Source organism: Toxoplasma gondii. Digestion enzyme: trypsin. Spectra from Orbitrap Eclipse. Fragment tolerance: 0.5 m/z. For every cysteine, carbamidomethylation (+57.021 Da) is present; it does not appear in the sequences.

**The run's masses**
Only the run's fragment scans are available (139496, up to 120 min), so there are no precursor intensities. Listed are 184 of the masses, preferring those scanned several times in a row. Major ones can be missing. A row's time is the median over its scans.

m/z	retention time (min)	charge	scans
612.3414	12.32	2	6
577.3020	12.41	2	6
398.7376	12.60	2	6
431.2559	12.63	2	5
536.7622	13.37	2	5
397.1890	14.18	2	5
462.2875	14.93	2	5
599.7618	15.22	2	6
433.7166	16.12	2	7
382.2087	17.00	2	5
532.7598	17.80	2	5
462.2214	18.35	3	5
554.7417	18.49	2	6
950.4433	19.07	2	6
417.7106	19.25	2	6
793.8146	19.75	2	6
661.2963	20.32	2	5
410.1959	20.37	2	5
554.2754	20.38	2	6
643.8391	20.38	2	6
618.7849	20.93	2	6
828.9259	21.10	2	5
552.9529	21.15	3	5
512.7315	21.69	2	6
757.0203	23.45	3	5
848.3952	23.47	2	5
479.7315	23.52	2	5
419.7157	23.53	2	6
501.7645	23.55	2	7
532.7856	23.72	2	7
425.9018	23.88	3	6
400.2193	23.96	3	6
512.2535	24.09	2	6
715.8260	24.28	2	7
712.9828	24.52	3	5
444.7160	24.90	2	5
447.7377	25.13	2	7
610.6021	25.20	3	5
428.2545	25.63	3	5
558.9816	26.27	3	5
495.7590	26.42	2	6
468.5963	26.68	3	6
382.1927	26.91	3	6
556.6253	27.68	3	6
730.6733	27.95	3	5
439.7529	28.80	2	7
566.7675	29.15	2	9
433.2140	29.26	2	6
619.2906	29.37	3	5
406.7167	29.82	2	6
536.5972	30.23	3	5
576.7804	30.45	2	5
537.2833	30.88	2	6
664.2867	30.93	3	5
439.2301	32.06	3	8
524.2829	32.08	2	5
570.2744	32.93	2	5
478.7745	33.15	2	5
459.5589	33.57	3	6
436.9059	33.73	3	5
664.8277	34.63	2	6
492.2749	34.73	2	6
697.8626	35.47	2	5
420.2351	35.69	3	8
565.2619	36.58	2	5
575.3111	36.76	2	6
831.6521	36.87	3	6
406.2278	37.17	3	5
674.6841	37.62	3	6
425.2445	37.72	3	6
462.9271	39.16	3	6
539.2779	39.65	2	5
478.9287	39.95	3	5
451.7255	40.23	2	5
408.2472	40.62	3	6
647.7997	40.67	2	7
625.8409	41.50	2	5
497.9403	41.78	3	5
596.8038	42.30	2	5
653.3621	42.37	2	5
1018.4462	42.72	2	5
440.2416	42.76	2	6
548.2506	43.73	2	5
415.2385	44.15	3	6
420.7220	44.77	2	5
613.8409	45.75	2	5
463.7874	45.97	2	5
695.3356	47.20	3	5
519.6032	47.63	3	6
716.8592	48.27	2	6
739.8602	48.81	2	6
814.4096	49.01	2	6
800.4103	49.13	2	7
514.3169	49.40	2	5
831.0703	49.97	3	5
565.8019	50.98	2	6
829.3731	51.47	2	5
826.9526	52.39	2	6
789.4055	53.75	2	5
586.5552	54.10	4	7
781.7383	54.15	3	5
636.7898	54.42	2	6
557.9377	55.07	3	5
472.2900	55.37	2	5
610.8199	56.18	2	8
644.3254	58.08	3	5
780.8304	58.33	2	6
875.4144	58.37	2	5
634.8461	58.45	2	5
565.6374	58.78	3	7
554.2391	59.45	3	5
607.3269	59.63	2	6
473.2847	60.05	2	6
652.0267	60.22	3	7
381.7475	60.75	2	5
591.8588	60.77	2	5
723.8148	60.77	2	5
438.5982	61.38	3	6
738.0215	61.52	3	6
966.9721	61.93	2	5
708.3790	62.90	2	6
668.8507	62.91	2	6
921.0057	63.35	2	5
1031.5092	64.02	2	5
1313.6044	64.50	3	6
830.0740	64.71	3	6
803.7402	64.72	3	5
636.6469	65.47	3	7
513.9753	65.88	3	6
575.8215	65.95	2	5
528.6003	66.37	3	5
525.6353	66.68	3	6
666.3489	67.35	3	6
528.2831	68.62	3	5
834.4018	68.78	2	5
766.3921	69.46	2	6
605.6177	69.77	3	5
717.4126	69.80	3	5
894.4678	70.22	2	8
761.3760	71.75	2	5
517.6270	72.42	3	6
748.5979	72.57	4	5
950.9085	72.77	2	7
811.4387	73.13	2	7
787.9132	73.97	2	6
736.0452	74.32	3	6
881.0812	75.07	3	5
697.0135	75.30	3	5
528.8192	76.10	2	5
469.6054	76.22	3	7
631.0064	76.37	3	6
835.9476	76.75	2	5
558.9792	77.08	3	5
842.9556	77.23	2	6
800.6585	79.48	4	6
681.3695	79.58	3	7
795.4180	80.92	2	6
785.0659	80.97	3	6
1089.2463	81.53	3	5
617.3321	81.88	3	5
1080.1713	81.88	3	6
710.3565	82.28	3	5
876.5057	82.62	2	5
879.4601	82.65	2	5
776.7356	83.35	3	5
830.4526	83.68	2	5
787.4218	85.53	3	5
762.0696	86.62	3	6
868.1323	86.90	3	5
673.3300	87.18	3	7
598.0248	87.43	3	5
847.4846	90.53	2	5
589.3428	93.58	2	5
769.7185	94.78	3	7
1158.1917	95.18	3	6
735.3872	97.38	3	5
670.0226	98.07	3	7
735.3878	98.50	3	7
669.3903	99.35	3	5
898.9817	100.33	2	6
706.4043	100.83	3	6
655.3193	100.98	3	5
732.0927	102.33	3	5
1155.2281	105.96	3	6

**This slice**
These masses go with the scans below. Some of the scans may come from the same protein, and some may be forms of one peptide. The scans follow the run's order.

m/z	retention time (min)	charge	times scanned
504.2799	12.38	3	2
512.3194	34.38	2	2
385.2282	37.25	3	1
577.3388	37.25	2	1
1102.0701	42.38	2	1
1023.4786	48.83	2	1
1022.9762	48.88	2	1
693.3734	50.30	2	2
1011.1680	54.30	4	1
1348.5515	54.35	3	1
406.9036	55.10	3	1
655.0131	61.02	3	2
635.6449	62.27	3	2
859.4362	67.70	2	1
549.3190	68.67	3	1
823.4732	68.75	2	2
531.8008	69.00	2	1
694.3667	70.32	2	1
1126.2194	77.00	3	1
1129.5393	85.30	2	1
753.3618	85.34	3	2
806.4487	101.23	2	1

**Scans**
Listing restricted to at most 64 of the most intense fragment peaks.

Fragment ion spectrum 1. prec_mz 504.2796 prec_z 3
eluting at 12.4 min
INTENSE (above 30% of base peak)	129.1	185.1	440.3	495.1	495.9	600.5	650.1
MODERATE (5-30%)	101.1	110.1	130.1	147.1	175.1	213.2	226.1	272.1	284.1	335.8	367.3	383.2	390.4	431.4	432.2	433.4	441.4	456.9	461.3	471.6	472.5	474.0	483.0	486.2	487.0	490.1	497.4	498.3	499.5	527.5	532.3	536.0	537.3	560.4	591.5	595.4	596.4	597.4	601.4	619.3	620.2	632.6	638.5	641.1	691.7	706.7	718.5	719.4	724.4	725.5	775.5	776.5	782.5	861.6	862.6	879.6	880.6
Call: VLVEASHHTPHKR (99%)
Peak annotations:
175.1	y1
440.3	y3
537.3	y4
638.5	y5
775.5	y6
456.9	y7²⁺
536.0	y9²⁺
600.5	y10²⁺
650.1	y11²⁺
706.7	y12²⁺
213.2	b2
641.1	y11-H2O²⁺
718.5	b7-H2O
185.1	a2
110.1	H immonium
719.4	b7-H2O isotope
776.5	y6 isotope

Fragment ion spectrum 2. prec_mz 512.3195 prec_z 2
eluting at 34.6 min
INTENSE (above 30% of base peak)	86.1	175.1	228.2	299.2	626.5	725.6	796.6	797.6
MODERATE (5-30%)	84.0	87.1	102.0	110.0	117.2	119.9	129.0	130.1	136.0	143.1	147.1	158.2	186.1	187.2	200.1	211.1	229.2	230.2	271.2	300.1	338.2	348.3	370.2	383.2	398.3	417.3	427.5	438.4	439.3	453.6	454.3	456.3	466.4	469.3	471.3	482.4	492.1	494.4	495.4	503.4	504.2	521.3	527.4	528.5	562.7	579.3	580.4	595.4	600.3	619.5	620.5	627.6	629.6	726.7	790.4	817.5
Call: VQAVVAPIAR (99%)
Peak annotations:
175.1	y1
456.3	y4
527.4	y5
626.5	y6
725.6	y7
796.6	y8
228.2	b2
299.2	b3
398.3	b4
158.2	y1-NH3
438.4	y4-H2O
439.3	y4-NH3
211.1	b2-NH3
200.1	a2
271.2	a3
370.2	a4
503.4	prec-H2O²⁺
86.1	L/I immonium
627.6	y6 isotope
726.7	y7 isotope
797.6	y8 isotope

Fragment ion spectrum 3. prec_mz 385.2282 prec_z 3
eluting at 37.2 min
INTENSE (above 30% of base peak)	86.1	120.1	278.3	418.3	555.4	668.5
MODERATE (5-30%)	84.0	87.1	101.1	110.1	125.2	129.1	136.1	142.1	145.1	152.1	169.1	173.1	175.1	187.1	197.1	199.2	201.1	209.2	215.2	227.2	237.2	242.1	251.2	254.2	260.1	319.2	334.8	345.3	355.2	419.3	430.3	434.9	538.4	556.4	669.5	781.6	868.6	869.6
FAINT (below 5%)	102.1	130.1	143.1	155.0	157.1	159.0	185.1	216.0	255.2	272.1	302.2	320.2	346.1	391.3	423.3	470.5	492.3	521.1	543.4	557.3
Call: LTASLLHVGSR (99%)
Peak annotations:
175.1	y1
319.2	y3
418.3	y4
555.4	y5
278.3	y5²⁺
668.5	y6
334.8	y6²⁺
781.6	y7
391.3	y7²⁺
868.6	y8
434.9	y8²⁺
470.5	y9²⁺
521.1	y10²⁺
215.2	b2
302.2	y3-NH3
538.4	y5-NH3
197.1	b2-H2O
355.2	b4-H2O
345.3	a4
187.1	a2 or b4²⁺
86.1	L/I immonium
110.1	H immonium
419.3	y4 isotope
556.4	y5 isotope
669.5	y6 isotope
869.6	y8 isotope

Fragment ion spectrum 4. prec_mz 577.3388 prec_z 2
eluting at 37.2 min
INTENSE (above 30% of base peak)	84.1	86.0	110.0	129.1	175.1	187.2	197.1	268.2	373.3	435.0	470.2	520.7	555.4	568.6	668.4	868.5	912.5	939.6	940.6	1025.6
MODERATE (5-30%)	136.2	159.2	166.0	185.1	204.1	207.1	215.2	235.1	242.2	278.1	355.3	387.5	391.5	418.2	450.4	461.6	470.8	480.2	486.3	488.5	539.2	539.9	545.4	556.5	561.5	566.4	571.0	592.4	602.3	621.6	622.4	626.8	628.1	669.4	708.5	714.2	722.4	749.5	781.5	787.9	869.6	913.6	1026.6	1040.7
The same neutral mass as scan 3, at another charge and at about the same time. The peaks in common include that scan's y4, y5, y6, y7, y7²⁺, y8, y8²⁺ and y9²⁺.
Call: LTASLLHVGSR (99%)
Peak annotations:
175.1	y1
418.2	y4
555.4	y5
668.4	y6
781.5	y7
391.5	y7²⁺
868.5	y8
435.0	y8²⁺
939.6	y9
470.2	y9²⁺
1040.7	y10
215.2	b2
373.3	b4
486.3	b5
197.1	b2-H2O
268.2	b3-H2O
355.3	b4-H2O
187.2	a2
708.5	a7
568.6	prec-H2O²⁺
110.0	H immonium
556.5	y5 isotope
669.4	y6 isotope
869.6	y8 isotope
940.6	y9 isotope

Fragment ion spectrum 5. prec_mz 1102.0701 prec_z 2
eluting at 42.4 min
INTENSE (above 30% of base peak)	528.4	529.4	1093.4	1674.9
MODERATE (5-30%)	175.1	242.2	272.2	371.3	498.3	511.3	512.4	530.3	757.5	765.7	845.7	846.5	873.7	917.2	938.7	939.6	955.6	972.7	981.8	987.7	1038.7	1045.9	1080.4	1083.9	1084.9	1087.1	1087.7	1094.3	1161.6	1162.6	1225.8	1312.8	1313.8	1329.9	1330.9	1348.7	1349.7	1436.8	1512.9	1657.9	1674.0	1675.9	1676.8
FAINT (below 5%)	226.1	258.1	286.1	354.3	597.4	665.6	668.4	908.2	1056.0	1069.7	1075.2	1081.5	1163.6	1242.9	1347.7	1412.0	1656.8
Call: LQESSETVSGGGVSSLAVSRPR (99%)
Peak annotations:
175.1	y1
272.2	y2
1242.9	y13
1329.9	y14
665.6	y14²⁺
765.7	y16²⁺
873.7	y18²⁺
917.2	y19²⁺
981.8	y20²⁺
242.2	b2
371.3	b3
498.3	y4-NH3
597.4	y5-NH3
668.4	y6-NH3
955.6	y9-NH3
1225.8	y13-NH3
1312.8	y14-NH3
1512.9	y16-NH3
354.3	b3-NH3
528.4	b5-NH3
757.5	b7-H2O
1093.4	prec-H2O²⁺
529.4	b5-NH3 isotope
1313.8	y14-NH3 isotope
1330.9	y14 isotope

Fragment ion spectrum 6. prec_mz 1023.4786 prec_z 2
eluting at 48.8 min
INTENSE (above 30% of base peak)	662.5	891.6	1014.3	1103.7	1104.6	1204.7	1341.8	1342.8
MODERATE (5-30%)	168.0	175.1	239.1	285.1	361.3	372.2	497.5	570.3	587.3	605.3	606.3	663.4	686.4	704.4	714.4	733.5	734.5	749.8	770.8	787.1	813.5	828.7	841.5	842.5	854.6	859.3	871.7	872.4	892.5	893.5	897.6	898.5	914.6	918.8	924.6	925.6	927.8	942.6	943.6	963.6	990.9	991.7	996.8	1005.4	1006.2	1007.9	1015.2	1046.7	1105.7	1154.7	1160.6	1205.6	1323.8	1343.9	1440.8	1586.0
Call: SSQSASGVHTPDSAAGPFWR with an M+1 precursor (99%)
Peak annotations:
361.3	y2
662.5	y5
733.5	y6
891.6	y8
1103.7	y10
1204.7	y11
1341.8	y12
749.8	y14²⁺
828.7	y16²⁺
704.4	b8
841.5	b9
942.6	b10
1154.7	b12
1323.8	y12-H2O
285.1	b3-H2O
372.2	b4-H2O
587.3	b7-H2O
686.4	b8-H2O
924.6	b10-H2O
813.5	a9
914.6	a10
175.1	b2 or y1
605.3	b7 or y4
1440.8	y13 or b16
1014.3	prec-H2O²⁺
663.4	y5 isotope
734.5	y6 isotope
842.5	b9 isotope
892.5	y8 isotope
943.6	b10 isotope
1104.6	y10 isotope
1205.6	y11 isotope

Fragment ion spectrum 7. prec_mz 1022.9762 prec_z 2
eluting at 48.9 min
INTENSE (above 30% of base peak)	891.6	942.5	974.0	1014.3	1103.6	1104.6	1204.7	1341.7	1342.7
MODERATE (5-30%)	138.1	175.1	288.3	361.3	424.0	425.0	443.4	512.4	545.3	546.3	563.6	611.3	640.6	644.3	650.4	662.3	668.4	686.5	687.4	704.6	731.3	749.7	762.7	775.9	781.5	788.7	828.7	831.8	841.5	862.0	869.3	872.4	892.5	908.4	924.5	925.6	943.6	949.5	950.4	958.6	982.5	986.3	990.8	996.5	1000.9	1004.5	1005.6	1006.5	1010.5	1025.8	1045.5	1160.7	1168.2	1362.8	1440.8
Call: SSQSASGVHTPDSAAGPFWR (99%)
Peak annotations:
361.3	y2
662.3	y5
891.6	y8
1006.5	y9
1103.6	y10
1204.7	y11
1341.7	y12
1440.8	y13
749.7	y14²⁺
828.7	y16²⁺
841.5	b9
942.5	b10
686.5	b8-H2O
687.4	b8-NH3
924.5	b10-H2O
175.1	y1 or b2
1014.3	prec-H2O²⁺
892.5	y8 isotope
925.6	b10-H2O isotope
943.6	b10 isotope
1104.6	y10 isotope
1342.7	y12 isotope

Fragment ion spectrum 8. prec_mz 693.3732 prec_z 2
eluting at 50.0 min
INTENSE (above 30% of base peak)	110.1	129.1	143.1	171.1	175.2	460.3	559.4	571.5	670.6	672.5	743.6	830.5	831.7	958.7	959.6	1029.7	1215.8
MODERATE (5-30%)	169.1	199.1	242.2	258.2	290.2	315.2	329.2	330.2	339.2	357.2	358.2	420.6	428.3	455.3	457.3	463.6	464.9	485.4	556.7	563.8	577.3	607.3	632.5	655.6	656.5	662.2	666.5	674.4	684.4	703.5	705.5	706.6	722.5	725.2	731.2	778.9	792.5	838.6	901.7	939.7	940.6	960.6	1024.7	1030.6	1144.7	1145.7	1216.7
Call: AVADAGASAIVAVDR (99%)
Peak annotations:
175.2	y1
290.2	y2
460.3	y4
559.4	y5
672.5	y6
743.6	y7
830.5	y8
901.7	y9
958.7	y10
1029.7	y11
1144.7	y12
1215.8	y13
171.1	b2
242.2	b3
357.2	b4
428.3	b5
485.4	b6
339.2	b4-H2O
143.1	a2
329.2	a4
457.3	a6
684.4	prec-H2O²⁺
831.7	y8 isotope
959.6	y10 isotope
1030.6	y11 isotope
1145.7	y12 isotope
1216.7	y13 isotope

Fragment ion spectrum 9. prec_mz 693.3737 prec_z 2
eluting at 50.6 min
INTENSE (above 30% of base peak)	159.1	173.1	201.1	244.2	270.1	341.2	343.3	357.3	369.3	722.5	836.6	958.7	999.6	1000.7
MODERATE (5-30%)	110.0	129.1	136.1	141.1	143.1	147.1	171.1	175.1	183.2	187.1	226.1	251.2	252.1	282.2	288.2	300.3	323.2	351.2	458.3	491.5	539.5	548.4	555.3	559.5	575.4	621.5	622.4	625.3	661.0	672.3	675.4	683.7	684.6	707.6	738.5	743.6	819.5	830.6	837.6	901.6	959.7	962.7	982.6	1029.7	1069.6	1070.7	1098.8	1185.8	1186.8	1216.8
The same precursor as scan 8. The peaks in common include scan 8's y1, y5, y6, y7, y8, y9, y10 and y11.
Call: AVADAGASAIVAVDR (90%)
Peak annotations:
175.1	y1
559.5	y5
672.3	y6
743.6	y7
830.6	y8
901.6	y9
958.7	y10
1029.7	y11
171.1	b2
357.3	b4
625.3	b8-H2O
143.1	a2
684.6	prec-H2O²⁺
959.7	y10 isotope

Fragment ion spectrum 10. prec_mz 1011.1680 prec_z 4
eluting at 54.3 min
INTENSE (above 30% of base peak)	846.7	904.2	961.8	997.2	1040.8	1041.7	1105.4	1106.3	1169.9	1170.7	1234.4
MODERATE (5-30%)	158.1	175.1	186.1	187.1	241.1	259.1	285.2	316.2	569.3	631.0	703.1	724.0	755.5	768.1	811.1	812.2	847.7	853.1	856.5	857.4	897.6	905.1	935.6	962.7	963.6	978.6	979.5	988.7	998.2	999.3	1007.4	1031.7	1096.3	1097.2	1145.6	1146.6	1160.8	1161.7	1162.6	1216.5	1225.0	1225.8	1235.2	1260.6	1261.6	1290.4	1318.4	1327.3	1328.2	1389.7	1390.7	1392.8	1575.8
Call: NAVFHWTCEDEGEEEESADDASESRPESQSCGLQR (99%)
Peak annotations:
175.1	y1
935.6	y8
1161.7	y10
703.1	y12²⁺
811.1	y14²⁺
846.7	y15²⁺
904.2	y16²⁺
961.8	y17²⁺
997.2	y18²⁺
1040.8	y19²⁺
1105.4	y20²⁺
1169.9	y21²⁺
1234.4	y22²⁺
1327.3	y24²⁺
186.1	b2
569.3	b5
755.5	b6
856.5	b7
1145.6	b9
1260.6	b10
631.0	b10²⁺
1389.7	b11
724.0	b12²⁺
1575.8	b13
853.1	b14²⁺
1031.7	y19-H2O²⁺
1160.8	y21-H2O²⁺
1225.0	y22-H2O²⁺
857.4	b7 isotope
1146.6	b9 isotope
1162.6	y10 isotope
1261.6	b10 isotope
1390.7	b11 isotope

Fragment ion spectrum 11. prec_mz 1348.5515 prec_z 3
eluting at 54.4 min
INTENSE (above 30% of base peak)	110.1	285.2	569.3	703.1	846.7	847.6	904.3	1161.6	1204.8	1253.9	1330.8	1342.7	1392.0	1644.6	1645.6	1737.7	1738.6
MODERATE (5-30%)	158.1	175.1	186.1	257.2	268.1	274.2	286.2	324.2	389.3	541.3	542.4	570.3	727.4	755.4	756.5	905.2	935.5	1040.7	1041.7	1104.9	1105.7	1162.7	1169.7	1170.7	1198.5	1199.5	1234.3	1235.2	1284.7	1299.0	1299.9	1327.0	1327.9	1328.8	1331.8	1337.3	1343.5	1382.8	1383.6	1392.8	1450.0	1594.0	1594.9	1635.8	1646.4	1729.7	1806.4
Call: NAVFHWTCEDEGEEEESADDASESRPESQ(+0.98)SCGLQR with an M+1 precursor (35%); alternatively NAVFHWTCEDEGEEEESADDASESRPESQSCGLQ(+0.98)R with an M+1 precursor (30%); alternatively NAVFHWTCEDEGEEEESADDASESRPESQSCGLQR with an M+2 precursor (25%)
Deamidation and a 13C precursor both add about 1 Da.
Peak annotations for the leading candidate:
175.1	y1
1105.7	y20²⁺
1299.0	y23²⁺
1327.9	y24²⁺
1392.0	y25²⁺
1450.0	y26²⁺
1594.0	y28²⁺
1644.6	y29²⁺
1737.7	y30²⁺
1806.4	y31²⁺
1204.8	y31³⁺
1253.9	y32³⁺
186.1	b2
569.3	b5
755.4	b6
1635.8	y29-H2O²⁺
268.1	b3-NH3
257.2	a3
541.3	a5
727.4	a6
158.1	a2 or y1-NH3
285.2	b3 or y2-H2O
110.1	H immonium
570.3	b5 isotope
756.5	b6 isotope

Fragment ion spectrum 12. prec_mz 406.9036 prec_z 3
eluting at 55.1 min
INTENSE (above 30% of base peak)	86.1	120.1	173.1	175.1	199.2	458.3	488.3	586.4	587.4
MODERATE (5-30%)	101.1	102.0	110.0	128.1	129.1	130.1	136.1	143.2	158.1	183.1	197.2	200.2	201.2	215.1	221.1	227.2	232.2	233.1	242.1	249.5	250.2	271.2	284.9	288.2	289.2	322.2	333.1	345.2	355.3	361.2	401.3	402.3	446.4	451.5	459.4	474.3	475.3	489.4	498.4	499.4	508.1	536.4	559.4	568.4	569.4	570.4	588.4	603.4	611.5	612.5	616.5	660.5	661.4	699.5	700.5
Call: RFGLEGASLLR (99%)
Peak annotations:
175.1	y1
288.2	y2
401.3	y3
201.2	y3²⁺
488.3	y4
559.4	y5
616.5	y6
458.3	y9²⁺
361.2	b3
474.3	b4
603.4	b5
660.5	b6
158.1	y1-NH3
129.1	a1
333.1	a3
86.1	L/I immonium
120.1	F immonium
489.4	y4 isotope
661.4	b6 isotope

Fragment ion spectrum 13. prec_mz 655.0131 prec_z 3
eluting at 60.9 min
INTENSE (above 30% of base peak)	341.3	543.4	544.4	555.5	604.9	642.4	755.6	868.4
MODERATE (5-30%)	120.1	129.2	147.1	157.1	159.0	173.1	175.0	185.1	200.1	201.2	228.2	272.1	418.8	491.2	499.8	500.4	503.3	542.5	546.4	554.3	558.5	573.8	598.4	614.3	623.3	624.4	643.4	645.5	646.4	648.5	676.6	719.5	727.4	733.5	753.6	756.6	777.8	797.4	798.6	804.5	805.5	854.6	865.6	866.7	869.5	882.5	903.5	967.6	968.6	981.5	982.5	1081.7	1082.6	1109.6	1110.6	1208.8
Call: TGEEQHAEVQVLVPSALR (99%)
Peak annotations:
175.0	y1
543.4	y5
642.4	y6
755.6	y7
854.6	y8
1081.7	y10
159.0	b2
882.5	b8
981.5	b9
491.2	b9²⁺
1109.6	b10
555.5	b10²⁺
604.9	b11²⁺
341.3	y3-H2O
624.4	y6-H2O
546.4	b10-H2O²⁺
544.4	y5 isotope
643.4	y6 isotope
756.6	y7 isotope
1082.6	y10 isotope
1110.6	b10 isotope

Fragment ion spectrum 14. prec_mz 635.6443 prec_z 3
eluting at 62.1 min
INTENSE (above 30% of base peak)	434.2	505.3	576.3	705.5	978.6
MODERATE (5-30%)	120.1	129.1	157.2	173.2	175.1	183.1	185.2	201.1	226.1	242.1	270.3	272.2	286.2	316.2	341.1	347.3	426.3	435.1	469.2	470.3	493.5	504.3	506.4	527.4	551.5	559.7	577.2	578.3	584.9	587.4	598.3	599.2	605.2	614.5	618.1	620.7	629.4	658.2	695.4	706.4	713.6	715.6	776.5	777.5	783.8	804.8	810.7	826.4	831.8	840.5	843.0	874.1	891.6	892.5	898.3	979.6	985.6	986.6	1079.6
Call: GVLQAEDITSDAEAASATR (99%)
Peak annotations:
175.1	y1
347.3	y3
434.2	y4
505.3	y5
576.3	y6
705.5	y7
776.5	y8
891.6	y9
978.6	y10
1079.6	y11
157.2	b2
270.3	b3
469.2	b5
598.3	b6
713.6	b7
826.4	b8
695.4	b7-H2O
129.1	a2
435.1	y4 isotope
506.4	y5 isotope
577.2	y6 isotope
706.4	y7 isotope
777.5	y8 isotope
979.6	y10 isotope

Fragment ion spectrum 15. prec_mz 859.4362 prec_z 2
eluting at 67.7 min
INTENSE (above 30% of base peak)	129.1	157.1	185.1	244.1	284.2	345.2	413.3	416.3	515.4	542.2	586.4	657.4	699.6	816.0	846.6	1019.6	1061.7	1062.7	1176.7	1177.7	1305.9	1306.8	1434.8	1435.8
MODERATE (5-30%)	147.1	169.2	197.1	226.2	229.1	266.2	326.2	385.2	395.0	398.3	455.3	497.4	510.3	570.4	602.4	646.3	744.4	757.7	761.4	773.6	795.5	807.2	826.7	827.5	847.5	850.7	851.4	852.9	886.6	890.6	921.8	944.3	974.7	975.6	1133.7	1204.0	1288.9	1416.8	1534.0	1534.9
Call: SPVEEDSQFLAVATPK (99%)
Peak annotations:
147.1	y1
244.1	y2
345.2	y3
416.3	y4
515.4	y5
586.4	y6
699.6	y7
846.6	y8
974.7	y9
1061.7	y10
1176.7	y11
1305.9	y12
1434.8	y13
1534.0	y14
816.0	y15²⁺
185.1	b2
284.2	b3
413.3	b4
542.2	b5
657.4	b6
744.4	b7
1019.6	b9
129.1	y1-H2O
226.2	y2-H2O
398.3	y4-H2O
497.4	y5-H2O
1416.8	y13-H2O
807.2	y15-H2O²⁺
266.2	b3-H2O
157.1	a2
385.2	a4
850.7	prec-H2O²⁺
847.5	y8 isotope
975.6	y9 isotope
1062.7	y10 isotope
1177.7	y11 isotope
1306.8	y12 isotope
1435.8	y13 isotope
1534.9	y14 isotope

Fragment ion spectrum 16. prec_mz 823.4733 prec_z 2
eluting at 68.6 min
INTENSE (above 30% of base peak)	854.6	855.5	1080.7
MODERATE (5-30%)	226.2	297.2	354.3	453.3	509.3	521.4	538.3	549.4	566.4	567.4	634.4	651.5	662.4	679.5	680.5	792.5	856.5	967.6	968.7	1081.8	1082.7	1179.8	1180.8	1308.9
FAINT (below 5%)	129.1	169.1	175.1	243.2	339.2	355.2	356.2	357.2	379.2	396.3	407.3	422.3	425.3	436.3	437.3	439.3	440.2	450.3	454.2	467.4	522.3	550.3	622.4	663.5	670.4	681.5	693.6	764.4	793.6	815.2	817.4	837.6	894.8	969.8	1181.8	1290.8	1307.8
Call: IGPAQVLLPSPAQAAGR (99%)
Peak annotations:
175.1	y1
670.4	y7
379.2	y8²⁺
854.6	y9
967.6	y10
1080.7	y11
1179.8	y12
1307.8	y13
339.2	b4
467.4	b5
566.4	b6
679.5	b7
792.5	b8
356.2	y4-H2O
1290.8	y13-NH3
450.3	b5-NH3
549.4	b6-NH3
662.4	b7-NH3
439.3	a5
538.3	a6
651.5	a7
550.3	b6-NH3 isotope
567.4	b6 isotope
680.5	b7 isotope
793.6	b8 isotope
855.5	y9 isotope
968.7	y10 isotope
1081.8	y11 isotope
1180.8	y12 isotope

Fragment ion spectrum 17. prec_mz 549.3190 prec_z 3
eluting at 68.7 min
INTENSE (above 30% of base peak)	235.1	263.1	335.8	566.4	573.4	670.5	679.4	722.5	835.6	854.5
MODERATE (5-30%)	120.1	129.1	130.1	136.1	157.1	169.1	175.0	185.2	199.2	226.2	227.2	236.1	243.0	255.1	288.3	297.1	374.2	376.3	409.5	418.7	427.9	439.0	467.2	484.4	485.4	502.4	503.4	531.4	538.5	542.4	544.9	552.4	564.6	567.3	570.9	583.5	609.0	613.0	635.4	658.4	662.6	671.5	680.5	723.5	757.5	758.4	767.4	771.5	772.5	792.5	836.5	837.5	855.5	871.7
The same neutral mass as scan 16, in a different charge state and at about the same time. The peaks in common include scan 16's b5, b6, b7, b8, y7 and y9.
Call: IGPAQVLLPSPAQAAGR (99%)
Peak annotations:
374.2	y4
502.4	y5
573.4	y6
670.5	y7
335.8	y7²⁺
757.5	y8
854.5	y9
427.9	y9²⁺
484.4	y10²⁺
467.2	b5
566.4	b6
679.4	b7
792.5	b8
567.3	b6 isotope
671.5	y7 isotope
680.5	b7 isotope
758.4	y8 isotope
855.5	y9 isotope

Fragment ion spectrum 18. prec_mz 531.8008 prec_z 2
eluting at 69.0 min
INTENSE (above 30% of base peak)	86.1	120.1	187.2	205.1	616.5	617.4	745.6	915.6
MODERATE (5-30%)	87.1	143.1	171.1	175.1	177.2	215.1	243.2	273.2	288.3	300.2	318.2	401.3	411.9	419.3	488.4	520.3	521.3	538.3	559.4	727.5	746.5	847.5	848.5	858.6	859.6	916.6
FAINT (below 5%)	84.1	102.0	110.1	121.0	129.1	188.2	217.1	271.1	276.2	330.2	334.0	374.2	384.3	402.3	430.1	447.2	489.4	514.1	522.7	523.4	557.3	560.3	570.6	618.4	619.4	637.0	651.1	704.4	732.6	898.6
Compared with scan 12, this peptide measures about 156.10 Da lighter. The peaks in common include scan 12's y1, y2, y3, y4, y5 and y6. Shifted by that mass: that scan's b3 to 205.1 (b2 here), b4 to 318.2 (b3 here), b5 to 447.2 (b4 here).
Call: FGLEGASLLR (99%)
Peak annotations:
175.1	y1
288.3	y2
401.3	y3
488.4	y4
559.4	y5
616.5	y6
745.6	y7
858.6	y8
915.6	y9
205.1	b2
318.2	b3
447.2	b4
384.3	y3-NH3
727.5	y7-H2O
898.6	y9-NH3
187.2	b2-H2O
300.2	b3-H2O
557.3	b6-H2O
177.2	a2
419.3	a4
86.1	L/I immonium
489.4	y4 isotope
560.3	y5 isotope
617.4	y6 isotope
746.5	y7 isotope
859.6	y8 isotope
916.6	y9 isotope

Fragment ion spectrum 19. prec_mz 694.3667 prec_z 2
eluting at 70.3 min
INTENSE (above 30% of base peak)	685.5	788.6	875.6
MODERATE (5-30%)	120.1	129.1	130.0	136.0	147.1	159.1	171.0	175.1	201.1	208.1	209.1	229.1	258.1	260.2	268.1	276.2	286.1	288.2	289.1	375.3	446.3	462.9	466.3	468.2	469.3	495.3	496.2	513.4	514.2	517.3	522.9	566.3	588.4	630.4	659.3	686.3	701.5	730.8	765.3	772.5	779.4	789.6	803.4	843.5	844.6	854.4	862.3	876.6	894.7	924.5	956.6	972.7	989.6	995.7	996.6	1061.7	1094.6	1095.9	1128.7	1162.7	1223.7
Call: QPTWSSLAAAVEK (99%)
Peak annotations:
147.1	y1
276.2	y2
375.3	y3
446.3	y4
517.3	y5
588.4	y6
701.5	y7
788.6	y8
875.6	y9
1061.7	y10
1162.7	y11
630.4	y12²⁺
513.4	b4
129.1	y1-H2O
258.1	y2-H2O
208.1	b2-H2O
495.3	b4-H2O
496.2	b4-NH3
854.4	b8-NH3
924.5	b9-H2O
1094.6	b11-H2O
1223.7	b12-H2O
772.5	a7
843.5	a8
685.5	prec-H2O²⁺
159.1	W immonium
789.6	y8 isotope
876.6	y9 isotope

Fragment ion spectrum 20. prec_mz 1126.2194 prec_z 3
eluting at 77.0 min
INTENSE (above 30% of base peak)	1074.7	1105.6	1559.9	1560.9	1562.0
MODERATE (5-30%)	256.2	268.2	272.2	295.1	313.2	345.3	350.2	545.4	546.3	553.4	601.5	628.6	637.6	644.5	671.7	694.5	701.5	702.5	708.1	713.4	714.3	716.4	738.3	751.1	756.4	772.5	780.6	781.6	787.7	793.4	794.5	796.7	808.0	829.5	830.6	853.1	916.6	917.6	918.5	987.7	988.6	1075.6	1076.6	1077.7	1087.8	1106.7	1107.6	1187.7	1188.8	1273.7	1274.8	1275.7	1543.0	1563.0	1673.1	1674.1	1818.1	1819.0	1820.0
Call: VLHPDCAPSQPASACLLPSTSLSASGAGVCLPR (99%)
Peak annotations:
272.2	y2
545.4	y4
644.5	y5
701.5	y6
772.5	y7
829.5	y8
916.6	y9
987.7	y10
1074.7	y11
1187.7	y12
1274.8	y13
1559.9	y16
780.6	y16²⁺
1673.1	y17
350.2	b3
793.4	b7
1105.6	b10
553.4	b10²⁺
1273.7	b12
637.6	b12²⁺
716.4	b14²⁺
796.7	b15²⁺
853.1	b16²⁺
1818.1	b17
787.7	b15-H2O²⁺
694.5	a6
830.6	y8 isotope
917.6	y9 isotope
988.6	y10 isotope
1075.6	y11 isotope
1106.7	b10 isotope
1275.7	y13 isotope
1560.9	y16 isotope
1674.1	y17 isotope
1819.0	b17 isotope

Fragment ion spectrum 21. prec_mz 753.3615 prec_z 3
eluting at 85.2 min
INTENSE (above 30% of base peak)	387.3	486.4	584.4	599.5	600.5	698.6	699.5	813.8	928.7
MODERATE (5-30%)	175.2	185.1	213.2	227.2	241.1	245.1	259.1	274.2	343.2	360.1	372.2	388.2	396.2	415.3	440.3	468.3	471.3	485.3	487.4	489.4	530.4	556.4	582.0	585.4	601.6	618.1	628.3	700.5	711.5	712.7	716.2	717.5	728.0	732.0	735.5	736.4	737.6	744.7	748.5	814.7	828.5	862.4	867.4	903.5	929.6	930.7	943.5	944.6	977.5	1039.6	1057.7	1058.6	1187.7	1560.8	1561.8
Call: LGGDAAVDEDEEEDDVLVLVR (99%)
Peak annotations:
175.2	y1
274.2	y2
387.3	y3
486.4	y4
599.5	y5
698.6	y6
813.8	y7
928.7	y8
1057.7	y9
716.2	y12²⁺
343.2	b4
485.3	b6
584.4	b7
828.5	b9
943.5	b10
1039.6	y9-H2O
396.2	b5-H2O
556.4	a7
388.2	y3 isotope
487.4	y4 isotope
585.4	b7 isotope
814.7	y7 isotope
929.6	y8 isotope
1058.6	y9 isotope

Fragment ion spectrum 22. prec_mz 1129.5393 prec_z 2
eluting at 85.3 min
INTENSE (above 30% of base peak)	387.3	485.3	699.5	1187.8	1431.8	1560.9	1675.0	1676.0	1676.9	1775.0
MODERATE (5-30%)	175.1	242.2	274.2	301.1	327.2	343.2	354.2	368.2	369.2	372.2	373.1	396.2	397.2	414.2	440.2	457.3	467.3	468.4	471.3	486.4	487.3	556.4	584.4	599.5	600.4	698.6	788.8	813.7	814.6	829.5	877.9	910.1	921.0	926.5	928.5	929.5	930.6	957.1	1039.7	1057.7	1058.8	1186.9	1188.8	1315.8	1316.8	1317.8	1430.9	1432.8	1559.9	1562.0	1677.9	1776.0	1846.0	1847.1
The same neutral mass as scan 21, in a different charge state and at about the same time. Shared peaks include that scan's y1, y2, y3, y4, y5, y6, y7 and y9.
Call: LGGDAAVDEDEEEDDVLVLVR (99%)
Peak annotations:
175.1	y1
274.2	y2
387.3	y3
486.4	y4
599.5	y5
698.6	y6
813.7	y7
1057.7	y9
1315.8	y11
1559.9	y13
1675.0	y14
343.2	b4
414.2	b5
485.3	b6
584.4	b7
699.5	b8
468.4	y4-H2O
1039.7	y9-H2O
396.2	b5-H2O
467.3	b6-H2O
457.3	a6
556.4	a7
814.6	y7 isotope

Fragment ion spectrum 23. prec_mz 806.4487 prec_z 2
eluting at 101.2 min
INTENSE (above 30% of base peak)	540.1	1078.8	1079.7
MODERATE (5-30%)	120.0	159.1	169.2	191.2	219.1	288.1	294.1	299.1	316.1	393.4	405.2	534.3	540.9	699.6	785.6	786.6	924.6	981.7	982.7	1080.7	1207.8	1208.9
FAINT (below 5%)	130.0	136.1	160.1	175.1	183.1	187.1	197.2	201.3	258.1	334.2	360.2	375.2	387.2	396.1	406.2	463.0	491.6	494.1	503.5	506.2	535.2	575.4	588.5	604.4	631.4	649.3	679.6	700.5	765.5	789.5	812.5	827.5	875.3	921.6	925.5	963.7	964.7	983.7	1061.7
Call: AFWEPPVPLSLSLR (99%)
Peak annotations:
175.1	y1
375.2	y3
575.4	y5
785.6	y7
393.4	y7²⁺
981.7	y9
1078.8	y10
540.1	y10²⁺
1207.8	y11
219.1	b2
405.2	b3
534.3	b4
631.4	b5
827.5	b7
924.6	b8
963.7	y9-H2O
1061.7	y10-NH3
201.3	b2-H2O
387.2	b3-H2O
191.2	a2
159.1	W immonium
406.2	b3 isotope
535.2	b4 isotope
786.6	y7 isotope
925.5	b8 isotope
982.7	y9 isotope
1079.7	y10 isotope

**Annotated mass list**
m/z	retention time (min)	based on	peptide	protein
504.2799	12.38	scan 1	VLVEASHHTPHKR	NUP210 Ig-like domain-containing protein (A0A7J6KH57)
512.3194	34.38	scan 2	VQAVVAPIAR	NUP210 Ig-like domain-containing protein (A0A7J6KH57)
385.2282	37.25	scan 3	LTASLLHVGSR	NUP210 Ig-like domain-containing protein (A0A7J6KH57)
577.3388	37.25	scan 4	LTASLLHVGSR	NUP210 Ig-like domain-containing protein (A0A7J6KH57)
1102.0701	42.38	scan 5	LQESSETVSGGGVSSLAVSRPR	NUP210 Ig-like domain-containing protein (A0A7J6KH57)
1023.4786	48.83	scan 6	SSQSASGVHTPDSAAGPFWR with an M+1 precursor	NUP210 Ig-like domain-containing protein (A0A7J6KH57)
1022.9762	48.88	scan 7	SSQSASGVHTPDSAAGPFWR	NUP210 Ig-like domain-containing protein (A0A7J6KH57)
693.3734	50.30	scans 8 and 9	AVADAGASAIVAVDR	NUP210 Ig-like domain-containing protein (A0A7J6KH57)
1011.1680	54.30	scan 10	NAVFHWTCEDEGEEEESADDASESRPESQSCGLQR	NUP210 Ig-like domain-containing protein (A0A7J6KH57)
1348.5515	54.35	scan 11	NAVFHWTCEDEGEEEESADDASESRPESQ(+0.98)SCGLQR with an M+1 precursor (uncertain)	NUP210 Ig-like domain-containing protein (A0A7J6KH57)
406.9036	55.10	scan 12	RFGLEGASLLR	NUP210 Ig-like domain-containing protein (A0A7J6KH57)
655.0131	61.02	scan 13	TGEEQHAEVQVLVPSALR	NUP210 Ig-like domain-containing protein (A0A7J6KH57)
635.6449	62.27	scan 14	GVLQAEDITSDAEAASATR	NUP210 Ig-like domain-containing protein (A0A7J6KH57)
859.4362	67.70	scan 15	SPVEEDSQFLAVATPK	NUP210 Ig-like domain-containing protein (A0A7J6KH57)
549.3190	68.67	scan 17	IGPAQVLLPSPAQAAGR	NUP210 Ig-like domain-containing protein (A0A7J6KH57)
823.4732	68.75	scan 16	IGPAQVLLPSPAQAAGR	NUP210 Ig-like domain-containing protein (A0A7J6KH57)
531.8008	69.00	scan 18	FGLEGASLLR	NUP210 Ig-like domain-containing protein (A0A7J6KH57)
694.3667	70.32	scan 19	QPTWSSLAAAVEK	NUP210 Ig-like domain-containing protein (A0A7J6KH57)
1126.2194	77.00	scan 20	VLHPDCAPSQPASACLLPSTSLSASGAGVCLPR	NUP210 Ig-like domain-containing protein (A0A7J6KH57)
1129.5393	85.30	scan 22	LGGDAAVDEDEEEDDVLVLVR	NUP210 Ig-like domain-containing protein (A0A7J6KH57)
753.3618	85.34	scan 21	LGGDAAVDEDEEEDDVLVLVR	NUP210 Ig-like domain-containing protein (A0A7J6KH57)
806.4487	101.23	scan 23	AFWEPPVPLSLSLR	NUP210 Ig-like domain-containing protein (A0A7J6KH57)

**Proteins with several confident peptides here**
- Scans 1, 2, 3, 4, 5, 6, 7, 8, 9, 10, 11, 12, 13, 14, 15, 16, 17, 18, 19, 20, 21, 22 and 23: 17 peptides of NUP210 Ig-like domain-containing protein (TGRH88_002520, A0A7J6KH57). These scans cover residues 128-144, 182-227, 254-263, 310-328, 334-353, 416-437, 470-484, 504-514, 520-537, 549-561, 618-638, 699-749, 770-780 and 786-799 of its 3869 residues.